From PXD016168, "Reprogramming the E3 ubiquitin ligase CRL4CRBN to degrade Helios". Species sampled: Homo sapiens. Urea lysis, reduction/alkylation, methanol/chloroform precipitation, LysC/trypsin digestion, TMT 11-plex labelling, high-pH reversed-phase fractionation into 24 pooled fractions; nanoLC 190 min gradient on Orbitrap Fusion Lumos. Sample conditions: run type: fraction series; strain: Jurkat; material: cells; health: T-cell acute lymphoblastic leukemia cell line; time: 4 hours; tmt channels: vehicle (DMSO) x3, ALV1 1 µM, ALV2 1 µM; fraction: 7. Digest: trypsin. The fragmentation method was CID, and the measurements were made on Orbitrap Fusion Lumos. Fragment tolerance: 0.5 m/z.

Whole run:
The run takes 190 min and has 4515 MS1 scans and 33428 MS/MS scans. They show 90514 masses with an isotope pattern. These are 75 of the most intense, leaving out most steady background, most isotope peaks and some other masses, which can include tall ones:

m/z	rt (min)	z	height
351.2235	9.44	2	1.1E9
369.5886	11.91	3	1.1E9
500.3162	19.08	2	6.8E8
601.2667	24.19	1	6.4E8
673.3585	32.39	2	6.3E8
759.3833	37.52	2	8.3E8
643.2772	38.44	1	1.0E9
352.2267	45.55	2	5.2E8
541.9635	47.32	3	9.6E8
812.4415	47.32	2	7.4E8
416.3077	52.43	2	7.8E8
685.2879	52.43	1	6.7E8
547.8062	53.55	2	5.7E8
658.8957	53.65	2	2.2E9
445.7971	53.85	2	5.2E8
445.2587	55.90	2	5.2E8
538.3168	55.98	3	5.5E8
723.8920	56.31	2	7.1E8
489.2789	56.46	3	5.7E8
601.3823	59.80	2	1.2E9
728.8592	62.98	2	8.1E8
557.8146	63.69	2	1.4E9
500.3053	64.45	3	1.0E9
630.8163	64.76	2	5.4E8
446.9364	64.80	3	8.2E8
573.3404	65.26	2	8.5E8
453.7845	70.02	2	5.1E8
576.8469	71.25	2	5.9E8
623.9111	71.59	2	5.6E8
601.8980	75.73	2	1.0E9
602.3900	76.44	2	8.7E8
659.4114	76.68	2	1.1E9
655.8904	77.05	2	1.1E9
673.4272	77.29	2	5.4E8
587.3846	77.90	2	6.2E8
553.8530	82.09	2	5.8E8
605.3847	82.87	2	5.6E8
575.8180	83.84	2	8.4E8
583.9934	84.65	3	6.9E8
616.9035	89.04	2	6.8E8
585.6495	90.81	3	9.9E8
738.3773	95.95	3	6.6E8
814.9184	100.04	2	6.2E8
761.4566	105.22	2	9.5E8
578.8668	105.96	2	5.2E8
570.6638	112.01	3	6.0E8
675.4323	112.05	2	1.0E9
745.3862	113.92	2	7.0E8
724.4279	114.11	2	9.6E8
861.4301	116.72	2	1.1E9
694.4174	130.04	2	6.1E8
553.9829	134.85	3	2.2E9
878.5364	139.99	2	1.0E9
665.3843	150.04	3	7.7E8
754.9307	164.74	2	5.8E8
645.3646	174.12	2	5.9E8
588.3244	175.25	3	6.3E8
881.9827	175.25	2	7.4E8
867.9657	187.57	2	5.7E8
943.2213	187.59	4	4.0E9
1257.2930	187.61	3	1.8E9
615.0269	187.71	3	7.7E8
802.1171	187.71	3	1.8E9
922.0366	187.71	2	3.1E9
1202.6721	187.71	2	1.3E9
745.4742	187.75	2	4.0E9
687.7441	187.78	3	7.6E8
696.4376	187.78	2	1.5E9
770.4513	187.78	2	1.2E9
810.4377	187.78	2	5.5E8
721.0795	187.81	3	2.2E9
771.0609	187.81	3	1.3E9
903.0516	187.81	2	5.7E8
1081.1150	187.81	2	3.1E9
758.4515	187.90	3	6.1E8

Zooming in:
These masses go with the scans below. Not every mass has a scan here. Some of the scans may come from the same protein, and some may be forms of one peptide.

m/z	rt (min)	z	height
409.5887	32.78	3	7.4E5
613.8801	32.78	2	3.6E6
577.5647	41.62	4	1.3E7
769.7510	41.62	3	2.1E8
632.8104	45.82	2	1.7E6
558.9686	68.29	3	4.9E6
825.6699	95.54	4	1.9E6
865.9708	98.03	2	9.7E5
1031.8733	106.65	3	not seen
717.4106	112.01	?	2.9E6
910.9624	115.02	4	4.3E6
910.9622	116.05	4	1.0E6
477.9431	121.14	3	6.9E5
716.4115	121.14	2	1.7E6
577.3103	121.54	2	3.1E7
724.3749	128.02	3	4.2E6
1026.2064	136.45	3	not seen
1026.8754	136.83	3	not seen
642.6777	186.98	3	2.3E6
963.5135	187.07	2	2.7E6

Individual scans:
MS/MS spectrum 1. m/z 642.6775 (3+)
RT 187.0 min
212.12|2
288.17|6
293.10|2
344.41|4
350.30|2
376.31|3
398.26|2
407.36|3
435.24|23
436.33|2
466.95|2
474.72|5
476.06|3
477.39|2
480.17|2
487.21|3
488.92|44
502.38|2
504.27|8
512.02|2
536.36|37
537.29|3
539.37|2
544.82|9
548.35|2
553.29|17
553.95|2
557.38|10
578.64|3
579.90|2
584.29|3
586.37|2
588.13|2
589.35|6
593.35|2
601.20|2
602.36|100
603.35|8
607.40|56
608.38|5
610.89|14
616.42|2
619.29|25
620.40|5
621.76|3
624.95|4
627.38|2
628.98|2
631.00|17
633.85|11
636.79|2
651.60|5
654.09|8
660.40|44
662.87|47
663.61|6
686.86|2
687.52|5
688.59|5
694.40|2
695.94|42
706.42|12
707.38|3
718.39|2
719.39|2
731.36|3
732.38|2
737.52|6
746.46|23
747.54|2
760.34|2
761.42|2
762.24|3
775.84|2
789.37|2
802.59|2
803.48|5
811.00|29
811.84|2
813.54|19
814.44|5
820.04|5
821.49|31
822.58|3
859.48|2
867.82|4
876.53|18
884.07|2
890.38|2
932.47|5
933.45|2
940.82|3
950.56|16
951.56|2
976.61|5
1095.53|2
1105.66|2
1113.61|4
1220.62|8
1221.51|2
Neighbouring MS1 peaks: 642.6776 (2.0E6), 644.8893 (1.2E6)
Peak identities:
y2 288.17
y3 435.24
y3 iso1 436.33
b7^2+ 488.92
y4 536.36
y4 iso1 537.29
b8^2+ 553.29
y9^2+ 557.38
y5-H2O 589.35
b4 602.36
b4 iso1 603.35
y5 607.40
y5 iso1 608.38
b9^2+ 610.89
y11-H2O^2+ 654.09
b10^2+ 660.40
y11^2+ 662.87
b11^2+ 695.94
y6 706.42
y6 iso1 707.38
y12^2+ 719.39
b12^2+ 746.46
y7-H2O 803.48
b13-H2O^2+ 811.00
b6 813.54
b6 iso1 814.44
b13^2+ 820.04
y7 821.49
y7 iso1 822.58
b14^2+ 876.53
y8-H2O 932.47
y8-H2O iso1 933.45
y8 950.56
y8 iso1 951.56
b7 976.61
y9 1113.61
b9 1220.62
b9 iso1 1221.51
Best match: (tmt)-SATLPNYEDVATFLR
Estimated confidence: very strong
Lower-ranked matches: none close
From: U5 small nuclear ribonucleoprotein 200 kDa helicase (SNRNP200, O75643)

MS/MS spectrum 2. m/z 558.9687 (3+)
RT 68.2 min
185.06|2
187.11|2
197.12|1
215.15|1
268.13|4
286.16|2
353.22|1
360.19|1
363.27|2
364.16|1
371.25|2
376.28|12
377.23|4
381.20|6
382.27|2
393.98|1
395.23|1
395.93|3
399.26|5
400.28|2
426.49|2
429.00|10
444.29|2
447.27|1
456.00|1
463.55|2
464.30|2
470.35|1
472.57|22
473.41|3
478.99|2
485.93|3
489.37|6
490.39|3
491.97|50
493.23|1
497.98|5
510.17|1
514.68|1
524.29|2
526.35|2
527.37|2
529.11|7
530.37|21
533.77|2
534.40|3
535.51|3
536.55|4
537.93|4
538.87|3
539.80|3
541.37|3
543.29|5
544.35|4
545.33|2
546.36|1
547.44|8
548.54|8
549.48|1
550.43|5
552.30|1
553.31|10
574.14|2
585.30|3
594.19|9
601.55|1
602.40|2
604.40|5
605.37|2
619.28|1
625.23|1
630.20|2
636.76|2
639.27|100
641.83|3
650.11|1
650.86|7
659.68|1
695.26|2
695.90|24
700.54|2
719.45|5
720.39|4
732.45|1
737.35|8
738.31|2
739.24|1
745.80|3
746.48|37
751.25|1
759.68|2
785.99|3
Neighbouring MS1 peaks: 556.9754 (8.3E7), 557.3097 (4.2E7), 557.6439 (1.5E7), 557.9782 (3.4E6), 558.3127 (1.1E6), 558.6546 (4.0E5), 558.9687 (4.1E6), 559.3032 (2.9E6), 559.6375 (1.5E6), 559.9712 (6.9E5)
Peak identities:
b2 185.06
b3-H2O 268.13
y1 376.28
y1 iso1 377.23
b4-H2O 381.20
b4-H2O iso1 382.27
b4 399.26
y5^2+ 429.00
y6^2+ 472.57
y2 489.37
y2 iso1 490.39
y12^3+ 530.37
precursor-H2O^3+ 553.31
b11^2+ 594.19
y3 604.40
y3 iso1 605.37
y9^2+ 639.27
y4 719.45
Best match: SPTLYGISHDDLK(tmt)
Estimated confidence: very strong
Lower-ranked matches: none close
From: U5 small nuclear ribonucleoprotein 200 kDa helicase (SNRNP200, O75643)

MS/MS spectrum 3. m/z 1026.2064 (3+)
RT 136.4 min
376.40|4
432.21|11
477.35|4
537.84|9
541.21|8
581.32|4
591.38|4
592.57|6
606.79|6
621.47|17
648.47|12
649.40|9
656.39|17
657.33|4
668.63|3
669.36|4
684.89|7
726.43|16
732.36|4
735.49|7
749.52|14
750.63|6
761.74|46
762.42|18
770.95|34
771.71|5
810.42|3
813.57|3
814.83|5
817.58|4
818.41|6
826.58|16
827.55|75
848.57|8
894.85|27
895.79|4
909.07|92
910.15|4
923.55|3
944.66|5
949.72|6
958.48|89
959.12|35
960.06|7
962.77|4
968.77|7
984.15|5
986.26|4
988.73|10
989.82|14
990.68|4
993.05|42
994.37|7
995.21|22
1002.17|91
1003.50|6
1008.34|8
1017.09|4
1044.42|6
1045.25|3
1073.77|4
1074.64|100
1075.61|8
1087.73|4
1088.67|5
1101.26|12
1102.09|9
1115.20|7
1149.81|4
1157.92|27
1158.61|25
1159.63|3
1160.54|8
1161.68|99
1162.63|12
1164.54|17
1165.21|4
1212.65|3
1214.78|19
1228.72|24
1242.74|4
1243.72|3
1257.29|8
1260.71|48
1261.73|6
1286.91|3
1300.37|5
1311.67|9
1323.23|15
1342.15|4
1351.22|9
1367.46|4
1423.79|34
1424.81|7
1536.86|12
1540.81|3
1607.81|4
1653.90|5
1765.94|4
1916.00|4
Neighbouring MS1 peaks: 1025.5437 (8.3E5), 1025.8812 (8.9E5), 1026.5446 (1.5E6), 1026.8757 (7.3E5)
Peak identities:
y1 376.40
b2 432.21
y2 477.35
y8^2+ 537.84
b9^2+ 541.21
y9^2+ 581.32
b10^2+ 606.79
y4 621.47
b11^2+ or b5-NH3 656.39
b12^2+ 684.89
b13-H2O^2+ 726.43
b13^2+ 735.49
y5 749.52
y5 iso1 750.63
b14^2+ 770.95
b6 810.42
b15^2+ 827.55
y6 848.57
b16^2+ 909.07
b7 923.55
b17^2+ 958.48
b18-H2O^2+ 993.05
b18^2+ 1002.17
y8 1074.64
y8 iso1 1075.61
b20^2+ 1115.20
y9 1161.68
y9 iso1 1162.63
b21^2+ 1164.54
b10 1212.65
b22^2+ 1228.72
y10-H2O 1242.74
b23^2+ 1257.29
y10 1260.71
y10 iso1 1261.73
b11 1311.67
y24^2+ 1323.23
b25^2+ 1351.22
y11 1423.79
y11 iso1 1424.81
y12 1536.86
b14 1540.81
y13 1607.81
b15 1653.90
y15 1765.94
b17 1916.00
Best match: (tmt)-SDPSGHLTGMVGTALYVSPEVQGSTK(tmt)
Estimated confidence: very strong
Lower-ranked matches: none close
From: eIF-2-alpha kinase GCN2 (EIF2AK4, Q9P2K8)

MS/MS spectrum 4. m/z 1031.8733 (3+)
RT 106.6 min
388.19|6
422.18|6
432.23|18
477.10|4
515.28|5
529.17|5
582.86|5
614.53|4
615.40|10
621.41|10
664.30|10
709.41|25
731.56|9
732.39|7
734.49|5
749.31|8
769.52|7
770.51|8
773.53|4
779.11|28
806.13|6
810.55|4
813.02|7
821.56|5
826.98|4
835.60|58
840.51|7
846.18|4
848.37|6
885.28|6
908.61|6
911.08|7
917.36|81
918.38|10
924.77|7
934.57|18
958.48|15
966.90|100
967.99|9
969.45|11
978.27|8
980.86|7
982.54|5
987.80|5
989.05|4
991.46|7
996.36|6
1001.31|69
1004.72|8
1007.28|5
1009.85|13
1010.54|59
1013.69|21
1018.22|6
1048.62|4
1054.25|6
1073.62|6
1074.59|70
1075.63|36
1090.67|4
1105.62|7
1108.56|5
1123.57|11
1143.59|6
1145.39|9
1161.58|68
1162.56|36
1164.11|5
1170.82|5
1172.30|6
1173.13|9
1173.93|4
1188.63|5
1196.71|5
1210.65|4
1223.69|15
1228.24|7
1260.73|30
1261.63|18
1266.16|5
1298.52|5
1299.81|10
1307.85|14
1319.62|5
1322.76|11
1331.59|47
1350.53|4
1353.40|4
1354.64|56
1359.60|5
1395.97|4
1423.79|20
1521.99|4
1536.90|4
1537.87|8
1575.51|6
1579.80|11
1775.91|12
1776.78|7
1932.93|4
Peak identities:
b2 432.23
y4 621.41
b11^2+ 664.30
b14^2+ 779.11
b6 810.55
b15^2+ 835.60
b16^2+ 917.36
b17^2+ 966.90
b18-H2O^2+ 1001.31
b18^2+ 1009.85
y8 1074.59
y8 iso1 1075.63
y9-H2O 1143.59
y9 1161.58
y9 iso1 1162.56
y10 1260.73
y10 iso1 1261.63
b24-H2O^2+ 1299.81
y24^2+ 1331.59
y11 1423.79
y12 1536.90
Best match: (tmt)-SDPSGHLTGM(ox)VGTALYVSPEVQGSTK(tmt) isolated at M+1
Estimated confidence: very strong
Lower-ranked matches: none close
From: eIF-2-alpha kinase GCN2 (EIF2AK4, Q9P2K8)

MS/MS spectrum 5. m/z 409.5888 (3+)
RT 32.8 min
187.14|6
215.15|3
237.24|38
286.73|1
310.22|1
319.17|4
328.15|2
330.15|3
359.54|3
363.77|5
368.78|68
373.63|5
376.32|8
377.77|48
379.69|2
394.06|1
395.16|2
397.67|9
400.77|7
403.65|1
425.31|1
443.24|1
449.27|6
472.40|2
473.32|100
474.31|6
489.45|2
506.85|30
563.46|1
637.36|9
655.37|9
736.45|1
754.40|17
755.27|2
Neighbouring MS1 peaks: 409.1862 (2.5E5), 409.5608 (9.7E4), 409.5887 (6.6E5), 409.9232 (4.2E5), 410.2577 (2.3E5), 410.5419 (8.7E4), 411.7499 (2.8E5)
Peak identities:
y2^2+ 237.24
b5-H2O^2+ 319.17
b5^2+ 328.15
y4^2+ 330.15
b6-H2O^2+ 368.78
y5^2+ 373.63
y1 376.32
b6^2+ 377.77
y2 473.32
y2 iso1 474.31
b5-H2O 637.36
b5 655.37
b6 754.40
b6 iso1 755.27
Best match: (tmt)-GPPSSVPK(tmt)
Estimated confidence: very strong
Lower-ranked matches: none close
From: Formin-like protein 1 (FMNL1, O95466)

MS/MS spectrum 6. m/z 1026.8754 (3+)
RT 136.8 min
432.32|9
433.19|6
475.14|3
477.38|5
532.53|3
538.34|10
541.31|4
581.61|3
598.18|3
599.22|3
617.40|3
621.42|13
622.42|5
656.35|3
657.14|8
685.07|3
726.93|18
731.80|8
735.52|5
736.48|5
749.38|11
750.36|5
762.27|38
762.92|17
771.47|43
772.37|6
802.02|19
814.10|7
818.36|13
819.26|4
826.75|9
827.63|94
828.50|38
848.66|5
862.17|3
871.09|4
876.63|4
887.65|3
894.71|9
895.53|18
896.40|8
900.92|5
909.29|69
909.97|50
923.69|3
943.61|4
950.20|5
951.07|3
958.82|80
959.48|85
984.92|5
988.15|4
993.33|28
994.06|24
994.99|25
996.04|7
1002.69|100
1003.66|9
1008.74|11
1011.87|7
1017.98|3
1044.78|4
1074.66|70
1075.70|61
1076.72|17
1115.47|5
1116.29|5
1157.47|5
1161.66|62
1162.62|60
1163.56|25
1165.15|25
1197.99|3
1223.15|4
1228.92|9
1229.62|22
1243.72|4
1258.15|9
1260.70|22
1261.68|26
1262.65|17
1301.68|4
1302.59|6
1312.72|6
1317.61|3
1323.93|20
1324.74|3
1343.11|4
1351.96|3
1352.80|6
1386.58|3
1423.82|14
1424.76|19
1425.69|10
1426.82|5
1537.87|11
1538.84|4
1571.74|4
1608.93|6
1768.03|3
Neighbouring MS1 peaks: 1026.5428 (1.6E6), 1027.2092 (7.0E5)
Peak identities:
b2 432.32
y2 477.38
b9^2+ 541.31
y4 621.42
y4 iso1 622.42
b13^2+ 735.52
y5 749.38
y5 iso1 750.36
b15-H2O^2+ 818.36
b15^2+ 827.63
y6 848.66
a7 895.53
b16^2+ 909.29
b7 923.69
b17^2+ 958.82
b18-H2O^2+ 993.33
y8 1074.66
y9 1161.66
b22^2+ 1228.92
y10-NH3 1243.72
y10 1260.70
y11 1423.82
Best match: (tmt)-SDPSGHLTGMVGTALYVSPEVQGSTK(tmt) isolated at M+2
Estimated confidence: strong
Lower-ranked matches: none close
From: eIF-2-alpha kinase GCN2 (EIF2AK4, Q9P2K8)

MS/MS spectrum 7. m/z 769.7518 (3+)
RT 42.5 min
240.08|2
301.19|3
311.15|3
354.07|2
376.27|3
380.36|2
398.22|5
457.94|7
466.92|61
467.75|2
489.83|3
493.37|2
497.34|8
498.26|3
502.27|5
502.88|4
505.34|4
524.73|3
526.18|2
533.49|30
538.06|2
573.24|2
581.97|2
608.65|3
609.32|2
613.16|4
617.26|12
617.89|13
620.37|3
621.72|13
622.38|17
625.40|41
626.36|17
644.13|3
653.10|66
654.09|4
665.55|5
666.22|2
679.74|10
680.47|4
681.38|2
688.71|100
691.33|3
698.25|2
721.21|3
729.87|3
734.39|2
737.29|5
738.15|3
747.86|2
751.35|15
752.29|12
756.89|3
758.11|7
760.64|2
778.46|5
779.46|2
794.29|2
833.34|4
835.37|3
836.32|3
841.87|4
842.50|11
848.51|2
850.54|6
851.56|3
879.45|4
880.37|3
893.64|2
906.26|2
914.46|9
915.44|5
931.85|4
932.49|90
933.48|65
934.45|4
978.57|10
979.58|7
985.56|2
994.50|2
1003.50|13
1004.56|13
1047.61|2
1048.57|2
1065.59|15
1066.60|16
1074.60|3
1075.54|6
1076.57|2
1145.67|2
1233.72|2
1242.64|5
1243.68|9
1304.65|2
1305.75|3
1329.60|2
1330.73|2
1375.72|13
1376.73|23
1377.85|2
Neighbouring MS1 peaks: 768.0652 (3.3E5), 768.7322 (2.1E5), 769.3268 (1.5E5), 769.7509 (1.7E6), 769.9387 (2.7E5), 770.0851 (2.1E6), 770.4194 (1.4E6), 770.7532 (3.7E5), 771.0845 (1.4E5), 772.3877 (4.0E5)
Peak identities:
b1 301.19
y1 376.27
b2 398.22
y7^2+ 466.92
b3 497.34
b3 iso1 498.26
y8^2+ 502.27
y2 505.34
b8^2+ 533.49
b10^2+ 617.26
y3 620.37
y11^2+ 621.72
b4 625.40
b4 iso1 626.36
b11^2+ 653.10
y12^2+ 665.55
b12^2+ 688.71
y5 778.46
y5 iso1 779.46
y15^2+ 841.87
b6 850.54
b6 iso1 851.56
y7-H2O 914.46
y7 932.49
y7 iso1 933.48
b7 978.57
b7 iso1 979.58
y8 1003.50
b8-H2O 1047.61
b8 1065.59
y9 1074.60
b10 1233.72
y11 1242.64
b11 1304.65
y12 1329.60
b12 1375.72
Best match: (tmt)-APVQPQQSPAAAPGGTDEK(tmt)
Estimated confidence: very strong
Lower-ranked matches: none close
From: 26S proteasome non-ATPase regulatory subunit 2 (PSMD2, Q13200)

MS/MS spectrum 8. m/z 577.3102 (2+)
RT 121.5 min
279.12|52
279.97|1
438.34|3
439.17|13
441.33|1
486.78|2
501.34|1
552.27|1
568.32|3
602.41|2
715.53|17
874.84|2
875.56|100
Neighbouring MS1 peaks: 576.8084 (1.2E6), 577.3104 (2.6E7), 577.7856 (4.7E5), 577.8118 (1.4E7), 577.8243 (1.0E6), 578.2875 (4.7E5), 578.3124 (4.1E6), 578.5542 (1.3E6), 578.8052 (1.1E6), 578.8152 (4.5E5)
Peak identities:
y2 279.12
y3 439.17
b3 501.34
y4 552.27
precursor-H2O^2+ 568.32
b4 602.41
b5 715.53
b6 875.56
Best match: (tmt)-GTLTLC(cam)PY
Estimated confidence: very strong
Lower-ranked matches: none close
From: 26S proteasome non-ATPase regulatory subunit 2 (PSMD2, Q13200)

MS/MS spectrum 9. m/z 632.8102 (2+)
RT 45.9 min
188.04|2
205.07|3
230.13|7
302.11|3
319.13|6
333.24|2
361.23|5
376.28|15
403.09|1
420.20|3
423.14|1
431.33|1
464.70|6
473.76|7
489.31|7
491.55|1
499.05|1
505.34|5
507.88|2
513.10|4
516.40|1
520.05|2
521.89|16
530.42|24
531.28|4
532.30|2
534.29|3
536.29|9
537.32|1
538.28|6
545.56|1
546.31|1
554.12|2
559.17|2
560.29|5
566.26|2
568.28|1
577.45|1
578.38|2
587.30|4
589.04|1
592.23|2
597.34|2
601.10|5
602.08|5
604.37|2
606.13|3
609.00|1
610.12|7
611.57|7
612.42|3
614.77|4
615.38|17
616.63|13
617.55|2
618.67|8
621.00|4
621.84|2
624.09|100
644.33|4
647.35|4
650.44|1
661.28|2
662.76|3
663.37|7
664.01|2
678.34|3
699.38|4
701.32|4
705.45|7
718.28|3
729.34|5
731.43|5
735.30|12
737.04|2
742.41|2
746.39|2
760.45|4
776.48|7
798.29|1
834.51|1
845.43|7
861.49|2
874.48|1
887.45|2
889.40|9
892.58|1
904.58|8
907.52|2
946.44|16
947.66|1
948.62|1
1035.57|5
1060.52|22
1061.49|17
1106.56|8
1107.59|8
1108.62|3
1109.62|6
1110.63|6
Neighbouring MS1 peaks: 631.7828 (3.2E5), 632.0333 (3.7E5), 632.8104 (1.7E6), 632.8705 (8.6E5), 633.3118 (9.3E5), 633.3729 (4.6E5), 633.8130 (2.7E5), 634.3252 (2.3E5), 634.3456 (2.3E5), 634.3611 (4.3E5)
Peak identities:
y1 205.07
y2-NH3 302.11
y2 319.13
y3 420.20
b4 530.42
b4 iso1 531.28
y4 534.29
b5 587.30
precursor-H2O^2+ 624.09
b6 644.33
y6 678.34
y7-NH3 718.28
b7 731.43
y7 735.30
b8 845.43
b9 946.44
b10 1060.52
b10 iso1 1061.49
Best match: (tmt)-SGGVGGSNTNW
Estimated confidence: very strong
Lower-ranked matches: none close
From: Replication protein A 70 kDa DNA-binding subunit (RPA1, P27694)

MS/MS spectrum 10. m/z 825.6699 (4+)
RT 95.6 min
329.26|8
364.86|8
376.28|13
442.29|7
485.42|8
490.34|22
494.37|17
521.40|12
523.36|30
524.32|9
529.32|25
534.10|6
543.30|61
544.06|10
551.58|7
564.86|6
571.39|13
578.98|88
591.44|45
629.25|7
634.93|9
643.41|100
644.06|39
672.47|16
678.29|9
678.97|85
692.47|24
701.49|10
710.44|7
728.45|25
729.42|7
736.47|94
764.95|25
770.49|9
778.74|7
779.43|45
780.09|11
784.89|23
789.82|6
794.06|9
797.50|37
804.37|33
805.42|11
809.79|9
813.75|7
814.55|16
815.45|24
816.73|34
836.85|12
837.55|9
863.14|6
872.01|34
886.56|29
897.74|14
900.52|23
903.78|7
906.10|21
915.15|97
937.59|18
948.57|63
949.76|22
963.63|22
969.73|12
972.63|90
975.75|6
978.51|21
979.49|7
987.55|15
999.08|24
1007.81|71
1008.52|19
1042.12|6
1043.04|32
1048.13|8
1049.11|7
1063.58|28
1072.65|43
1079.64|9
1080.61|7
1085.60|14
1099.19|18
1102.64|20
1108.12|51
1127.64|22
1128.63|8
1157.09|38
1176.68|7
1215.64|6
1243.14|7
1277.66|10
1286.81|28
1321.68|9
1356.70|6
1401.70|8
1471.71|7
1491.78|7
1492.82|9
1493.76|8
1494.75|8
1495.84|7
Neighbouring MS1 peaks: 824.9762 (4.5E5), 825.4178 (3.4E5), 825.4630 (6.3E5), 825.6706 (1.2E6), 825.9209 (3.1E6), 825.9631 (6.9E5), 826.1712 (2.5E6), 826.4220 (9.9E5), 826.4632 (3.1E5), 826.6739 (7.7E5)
Peak identities:
y4^2+ 364.86
y1 376.28
y2 490.34
y7^2+ 494.37
b7^2+ 543.30
b8^2+ 578.98
y3 591.44
b9^2+ 643.41
b10^2+ 678.97
b4 692.47
y11^2+ 701.49
y4-H2O 710.44
y4 728.45
y4 iso1 729.42
b11^2+ 736.47
b12^2+ 764.95
y13-H2O^2+ 770.49
y13^2+ 779.43
y21^3+ 784.89
y5-H2O 797.50
b13^2+ 814.55
y5 815.45
y14^2+ 836.85
b14-H2O^2+ 863.14
b14^2+ 872.01
y6 886.56
b15^2+ 900.52
y16-H2O^2+ 906.10
y16^2+ 915.15
b6 948.57
b6 iso1 949.76
y17^2+ 972.63
y7 987.55
b17^2+ or y18^2+ 1007.81
b18^2+ 1043.04
y19-H2O^2+ 1063.58
y19^2+ 1072.65
b7 or y8-NH3 1085.60
y8 1102.64
y20^2+ 1108.12
b20^2+ 1157.09
y21^2+ 1176.68
y9 1215.64
b22^2+ 1243.14
b23-H2O^2+ 1277.66
y10 or b23^2+ 1286.81
b10 1356.70
b11 1471.71
Best match: (tmt)-YSVLQQHAEAN(deam)GVDGVDALDTASHTNK(tmt)
Estimated confidence: very strong
Lower-ranked matches: none close
From: Sortilin (SORT1, Q99523)

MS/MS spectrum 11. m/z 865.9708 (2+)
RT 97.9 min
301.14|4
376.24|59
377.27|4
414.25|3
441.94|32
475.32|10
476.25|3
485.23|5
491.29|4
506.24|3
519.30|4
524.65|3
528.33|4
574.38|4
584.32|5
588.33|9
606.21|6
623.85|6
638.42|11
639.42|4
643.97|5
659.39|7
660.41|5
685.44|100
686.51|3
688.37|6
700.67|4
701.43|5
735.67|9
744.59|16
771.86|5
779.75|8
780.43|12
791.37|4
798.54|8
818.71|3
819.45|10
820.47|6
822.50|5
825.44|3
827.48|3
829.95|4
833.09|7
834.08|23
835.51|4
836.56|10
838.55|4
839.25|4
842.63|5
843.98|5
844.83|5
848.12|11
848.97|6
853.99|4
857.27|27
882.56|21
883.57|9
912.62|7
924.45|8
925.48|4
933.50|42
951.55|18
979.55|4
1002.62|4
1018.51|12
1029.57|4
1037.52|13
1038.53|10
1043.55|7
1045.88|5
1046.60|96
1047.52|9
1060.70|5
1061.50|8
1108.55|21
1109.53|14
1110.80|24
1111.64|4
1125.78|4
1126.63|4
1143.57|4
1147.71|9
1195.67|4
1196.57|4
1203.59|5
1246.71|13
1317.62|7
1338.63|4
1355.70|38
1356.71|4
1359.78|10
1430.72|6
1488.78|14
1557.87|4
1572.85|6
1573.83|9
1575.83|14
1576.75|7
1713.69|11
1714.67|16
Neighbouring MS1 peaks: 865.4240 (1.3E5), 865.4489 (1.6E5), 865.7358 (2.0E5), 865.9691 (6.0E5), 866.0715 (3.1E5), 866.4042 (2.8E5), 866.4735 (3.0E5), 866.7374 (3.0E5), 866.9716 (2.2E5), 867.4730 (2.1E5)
Peak identities:
b1 301.14
y1 376.24
y1 iso1 377.27
b2 414.25
y2 491.29
b3 528.33
y3 588.33
y9^2+ 659.39
y4 685.44
y4 iso1 686.51
b4 688.37
y5-H2O 780.43
y5 798.54
b5 819.45
b5 iso1 820.47
precursor-H2O^2+ 857.27
y6 912.62
b6 933.50
b7-NH3 1029.57
y7 1043.55
b7 1046.60
b7 iso1 1047.52
b8-NH3 1126.63
b8 1143.57
y8 1203.59
y9 1317.62
b10-NH3 1338.63
b10 1355.70
b10 iso1 1356.71
y10 1430.72
Best match: (tmt)-ALNC(cam)MNLPPDK(tmt)
Estimated confidence: very strong
Lower-ranked matches: none close
From: Formin-like protein 1 (FMNL1, O95466)

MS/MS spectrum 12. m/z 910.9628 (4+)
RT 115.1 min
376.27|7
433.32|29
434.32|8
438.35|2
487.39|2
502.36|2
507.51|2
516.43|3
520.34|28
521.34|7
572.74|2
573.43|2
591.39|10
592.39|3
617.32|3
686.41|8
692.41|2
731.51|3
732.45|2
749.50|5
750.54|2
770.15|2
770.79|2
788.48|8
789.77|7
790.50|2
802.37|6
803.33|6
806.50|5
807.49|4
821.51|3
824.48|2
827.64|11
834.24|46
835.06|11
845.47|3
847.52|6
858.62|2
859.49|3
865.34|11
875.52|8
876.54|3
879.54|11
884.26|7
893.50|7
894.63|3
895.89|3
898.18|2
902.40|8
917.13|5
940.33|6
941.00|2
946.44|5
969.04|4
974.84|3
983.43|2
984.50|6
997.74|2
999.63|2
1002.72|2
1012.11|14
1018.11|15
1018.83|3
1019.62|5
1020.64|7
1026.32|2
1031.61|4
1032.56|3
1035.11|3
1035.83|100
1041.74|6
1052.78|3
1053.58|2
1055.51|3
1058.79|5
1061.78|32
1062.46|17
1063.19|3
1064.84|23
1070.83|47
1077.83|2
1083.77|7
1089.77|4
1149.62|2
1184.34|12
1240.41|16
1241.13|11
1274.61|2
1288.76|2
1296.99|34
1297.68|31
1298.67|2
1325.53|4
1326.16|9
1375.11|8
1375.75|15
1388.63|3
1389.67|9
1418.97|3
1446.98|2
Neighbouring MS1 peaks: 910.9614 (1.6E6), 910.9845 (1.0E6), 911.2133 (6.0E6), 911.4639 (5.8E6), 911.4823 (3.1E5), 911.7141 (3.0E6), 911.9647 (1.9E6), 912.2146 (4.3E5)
Peak identities:
y1 376.27
y2 433.32
y2 iso1 434.32
y3-H2O 502.36
y3 520.34
y3 iso1 521.34
y4 591.39
y4 iso1 592.39
y5 692.41
y6 749.50
y6 iso1 750.54
y7-H2O 788.48
y7 806.50
b13^2+ 834.24
y8-H2O 875.52
y8 893.50
y8 iso1 894.63
b18^2+ 1061.78
y22^2+ 1184.34
b21^2+ 1240.41
b10 1274.61
b22^2+ 1296.99
Best match: (tmt)-AGDSEQTLQN(deam)HQQPNGGEPFLIGVSGGTASGK(tmt)
Estimated confidence: very weak
Lower-ranked matches: (tmt)-AGDSEQ(deam)TLQNHQQPNGGEPFLIGVSGGTASGK(tmt) (very weak); (tmt)-AGDSEQTLQ(deam)NHQQPNGGEPFLIGVSGGTASGK(tmt) (very weak); (tmt)-AGDSEQTLQNHQQPN(deam)GGEPFLIGVSGGTASGK(tmt) (very weak)
The doubt is over which residue is modified.
From: Uridine-cytidine kinase 2 (UCK2, Q9BZX2)

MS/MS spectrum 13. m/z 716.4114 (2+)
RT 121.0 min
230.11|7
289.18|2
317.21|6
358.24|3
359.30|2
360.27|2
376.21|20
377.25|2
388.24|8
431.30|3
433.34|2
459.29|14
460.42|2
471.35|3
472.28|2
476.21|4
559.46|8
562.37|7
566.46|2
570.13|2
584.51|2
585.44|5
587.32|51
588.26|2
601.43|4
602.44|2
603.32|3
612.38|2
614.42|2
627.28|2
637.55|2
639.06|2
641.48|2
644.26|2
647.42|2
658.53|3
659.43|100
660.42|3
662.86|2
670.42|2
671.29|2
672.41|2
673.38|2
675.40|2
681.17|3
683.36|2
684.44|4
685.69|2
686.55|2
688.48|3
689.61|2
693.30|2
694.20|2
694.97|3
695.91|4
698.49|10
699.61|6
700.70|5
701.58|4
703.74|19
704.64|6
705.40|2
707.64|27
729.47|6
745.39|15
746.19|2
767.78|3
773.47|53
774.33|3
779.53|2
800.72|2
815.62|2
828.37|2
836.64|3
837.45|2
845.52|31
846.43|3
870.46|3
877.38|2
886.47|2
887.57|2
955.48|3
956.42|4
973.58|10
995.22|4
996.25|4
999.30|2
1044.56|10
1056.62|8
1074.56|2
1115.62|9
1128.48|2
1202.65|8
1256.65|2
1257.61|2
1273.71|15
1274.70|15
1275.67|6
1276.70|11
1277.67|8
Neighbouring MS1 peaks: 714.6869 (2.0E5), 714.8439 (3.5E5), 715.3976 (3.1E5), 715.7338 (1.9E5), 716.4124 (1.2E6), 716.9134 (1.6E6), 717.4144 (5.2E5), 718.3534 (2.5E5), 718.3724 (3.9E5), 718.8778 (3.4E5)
Peak identities:
a1 289.18
b1 317.21
y1-H2O 358.24
y1 376.21
y1 iso1 377.25
b2 388.24
a3 431.30
b3 459.29
b3 iso1 460.42
y2 562.37
b4 587.32
b4 iso1 588.26
y3-H2O 641.48
y3 659.43
y3 iso1 660.42
precursor-H2O^2+ 707.64
a5 745.39
b5 773.47
b5 iso1 774.33
y4 845.52
y4 iso1 846.43
b6 870.46
y5 973.58
y6 1044.56
b7 1056.62
y7 1115.62
Best match: (tmt)-SAAQWPWK(tmt)
Estimated confidence: very strong
Lower-ranked matches: none close
From: Protein O-glucosyltransferase 1 (POGLUT1, Q8NBL1)

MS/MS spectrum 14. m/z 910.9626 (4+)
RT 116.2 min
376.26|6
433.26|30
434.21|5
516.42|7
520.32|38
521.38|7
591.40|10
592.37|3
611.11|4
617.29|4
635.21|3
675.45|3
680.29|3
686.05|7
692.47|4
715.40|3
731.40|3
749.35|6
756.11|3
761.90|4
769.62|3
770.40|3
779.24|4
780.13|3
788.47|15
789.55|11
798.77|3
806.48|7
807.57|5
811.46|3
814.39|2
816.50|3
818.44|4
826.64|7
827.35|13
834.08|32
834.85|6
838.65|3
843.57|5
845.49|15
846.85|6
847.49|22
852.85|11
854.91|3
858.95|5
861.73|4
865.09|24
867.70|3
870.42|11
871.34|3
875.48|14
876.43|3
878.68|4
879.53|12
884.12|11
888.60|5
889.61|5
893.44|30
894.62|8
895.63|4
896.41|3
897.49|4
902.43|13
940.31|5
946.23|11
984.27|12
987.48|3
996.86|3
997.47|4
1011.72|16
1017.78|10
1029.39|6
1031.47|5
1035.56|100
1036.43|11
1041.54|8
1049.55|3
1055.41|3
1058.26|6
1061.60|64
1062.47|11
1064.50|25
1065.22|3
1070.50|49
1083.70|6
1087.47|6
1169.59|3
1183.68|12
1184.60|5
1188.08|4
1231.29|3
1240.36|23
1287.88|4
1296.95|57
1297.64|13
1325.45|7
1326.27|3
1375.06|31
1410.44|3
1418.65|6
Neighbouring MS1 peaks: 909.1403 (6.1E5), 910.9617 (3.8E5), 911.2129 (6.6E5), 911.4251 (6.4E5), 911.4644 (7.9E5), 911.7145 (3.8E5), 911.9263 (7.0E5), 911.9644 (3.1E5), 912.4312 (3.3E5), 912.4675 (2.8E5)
Peak identities:
y1 376.26
y2 433.26
y2 iso1 434.21
y3 520.32
y3 iso1 521.38
y4 591.40
y4 iso1 592.37
y5 692.47
y6-H2O 731.40
y6 749.35
y7-H2O 788.47
y7 806.48
b13^2+ 834.08
y8-H2O 875.48
y8 893.44
y8 iso1 894.62
y10 1049.55
b18^2+ 1061.60
b20^2+ 1183.68
b21^2+ 1240.36
b22^2+ 1296.95
b24^2+ 1375.06
Best match: (tmt)-AGDSEQTLQNHQQPN(deam)GGEPFLIGVSGGTASGK(tmt)
Estimated confidence: moderate
Lower-ranked matches: (tmt)-AGDSEQTLQNHQ(deam)QPNGGEPFLIGVSGGTASGK(tmt) (very weak); (tmt)-AGDSEQTLQNHQQ(deam)PNGGEPFLIGVSGGTASGK(tmt) (very weak)
The doubt is over which residue is modified.
From: Uridine-cytidine kinase 2 (UCK2, Q9BZX2)

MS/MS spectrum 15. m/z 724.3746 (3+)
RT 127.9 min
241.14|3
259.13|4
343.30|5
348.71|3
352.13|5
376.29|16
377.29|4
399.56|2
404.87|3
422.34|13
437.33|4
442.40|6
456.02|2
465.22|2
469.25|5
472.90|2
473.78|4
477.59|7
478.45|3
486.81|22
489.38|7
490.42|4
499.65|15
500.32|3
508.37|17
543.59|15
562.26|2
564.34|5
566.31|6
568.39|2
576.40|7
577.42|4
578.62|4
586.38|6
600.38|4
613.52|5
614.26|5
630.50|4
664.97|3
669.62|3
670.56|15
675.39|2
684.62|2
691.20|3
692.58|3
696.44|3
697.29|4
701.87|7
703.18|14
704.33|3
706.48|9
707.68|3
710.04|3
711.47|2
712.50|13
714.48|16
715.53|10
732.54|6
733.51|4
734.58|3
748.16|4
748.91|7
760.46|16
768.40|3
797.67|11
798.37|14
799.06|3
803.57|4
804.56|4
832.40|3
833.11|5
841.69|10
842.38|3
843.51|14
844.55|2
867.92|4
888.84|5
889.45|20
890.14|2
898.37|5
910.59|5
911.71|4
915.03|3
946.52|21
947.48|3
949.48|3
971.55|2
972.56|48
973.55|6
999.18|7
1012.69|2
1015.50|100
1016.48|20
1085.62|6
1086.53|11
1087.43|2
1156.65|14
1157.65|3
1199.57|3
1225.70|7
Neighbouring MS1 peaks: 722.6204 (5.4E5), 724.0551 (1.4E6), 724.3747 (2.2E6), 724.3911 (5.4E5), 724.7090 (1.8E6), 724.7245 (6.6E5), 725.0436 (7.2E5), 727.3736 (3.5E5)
Peak identities:
b1 343.30
b6^2+ 422.34
y3 437.33
b2 442.40
y12^3+ or b7^2+ 486.81
y8^2+ 508.37
b8^2+ 543.59
y4 566.31
b4-H2O 568.39
b4 586.38
y10^2+ 600.38
y11^2+ 664.97
b5-H2O 696.44
b11^2+ 706.48
b5 714.48
b5 iso1 715.53
y6 760.46
b6 843.51
b6 iso1 844.55
y16^2+ 915.03
y7 946.52
y7 iso1 947.48
b15^2+ 949.48
b7 972.56
b7 iso1 973.55
y8 1015.50
y8 iso1 1016.48
b8 1085.62
y9 1086.53
y9 iso1 1087.43
b9 1156.65
b9 iso1 1157.65
y10 1199.57
b10 1225.70
Best match: (tmt)-LVGSQEELAS(-h2o)WGHEYVR
Estimated confidence: strong
Lower-ranked matches: none close
From: 26S proteasome non-ATPase regulatory subunit 2 (PSMD2, Q13200)

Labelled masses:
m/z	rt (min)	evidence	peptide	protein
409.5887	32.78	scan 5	(tmt)-GPPSSVPK(tmt)	FMNL1
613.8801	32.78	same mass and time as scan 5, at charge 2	(tmt)-GPPSSVPK(tmt)	FMNL1
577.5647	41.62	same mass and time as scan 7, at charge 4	(tmt)-APVQPQQSPAAAPGGTDEK(tmt)	PSMD2
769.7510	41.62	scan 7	(tmt)-APVQPQQSPAAAPGGTDEK(tmt)	PSMD2
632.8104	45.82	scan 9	(tmt)-SGGVGGSNTNW	RPA1
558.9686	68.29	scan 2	SPTLYGISHDDLK(tmt)	SNRNP200
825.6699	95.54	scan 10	(tmt)-YSVLQQHAEAN(deam)GVDGVDALDTASHTNK(tmt)	SORT1
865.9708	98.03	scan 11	(tmt)-ALNC(cam)MNLPPDK(tmt)	FMNL1
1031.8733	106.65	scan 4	(tmt)-SDPSGHLTGM(ox)VGTALYVSPEVQGSTK(tmt) isolated at M+1	EIF2AK4
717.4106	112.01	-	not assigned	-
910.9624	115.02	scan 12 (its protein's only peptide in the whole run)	(tmt)-AGDSEQTLQN(deam)HQQPNGGEPFLIGVSGGTASGK(tmt) (site uncertain)	UCK2 (rests on one peptide)
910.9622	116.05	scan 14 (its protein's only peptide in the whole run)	(tmt)-AGDSEQTLQNHQQPN(deam)GGEPFLIGVSGGTASGK(tmt) (site uncertain)	UCK2 (rests on one peptide)
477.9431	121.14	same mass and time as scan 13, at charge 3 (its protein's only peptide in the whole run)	(tmt)-SAAQWPWK(tmt)	POGLUT1 (rests on one peptide)
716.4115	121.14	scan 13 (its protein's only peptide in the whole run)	(tmt)-SAAQWPWK(tmt)	POGLUT1 (rests on one peptide)
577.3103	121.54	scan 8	(tmt)-GTLTLC(cam)PY	PSMD2
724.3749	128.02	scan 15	(tmt)-LVGSQEELAS(-h2o)WGHEYVR	PSMD2
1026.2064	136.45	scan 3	(tmt)-SDPSGHLTGMVGTALYVSPEVQGSTK(tmt)	EIF2AK4
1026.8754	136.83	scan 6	(tmt)-SDPSGHLTGMVGTALYVSPEVQGSTK(tmt) isolated at M+2	EIF2AK4
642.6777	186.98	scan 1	(tmt)-SATLPNYEDVATFLR	SNRNP200
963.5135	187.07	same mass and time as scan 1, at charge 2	(tmt)-SATLPNYEDVATFLR	SNRNP200

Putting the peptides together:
- Scans 1 and 2: 2 peptides of U5 small nuclear ribonucleoprotein 200 kDa helicase (SNRNP200, O75643). These scans cover residues 652-666 and 932-944 of its 2136 residues.
- Scans 5 and 11: 2 peptides of Formin-like protein 1 (FMNL1, O95466). These scans cover residues 42-52 and 191-198 of its 1100 residues.
- Scans 7, 8 and 15: 3 peptides of 26S proteasome non-ATPase regulatory subunit 2 (PSMD2, Q13200). These scans cover residues 9-27, 144-160 and 774-781 of its 908 residues.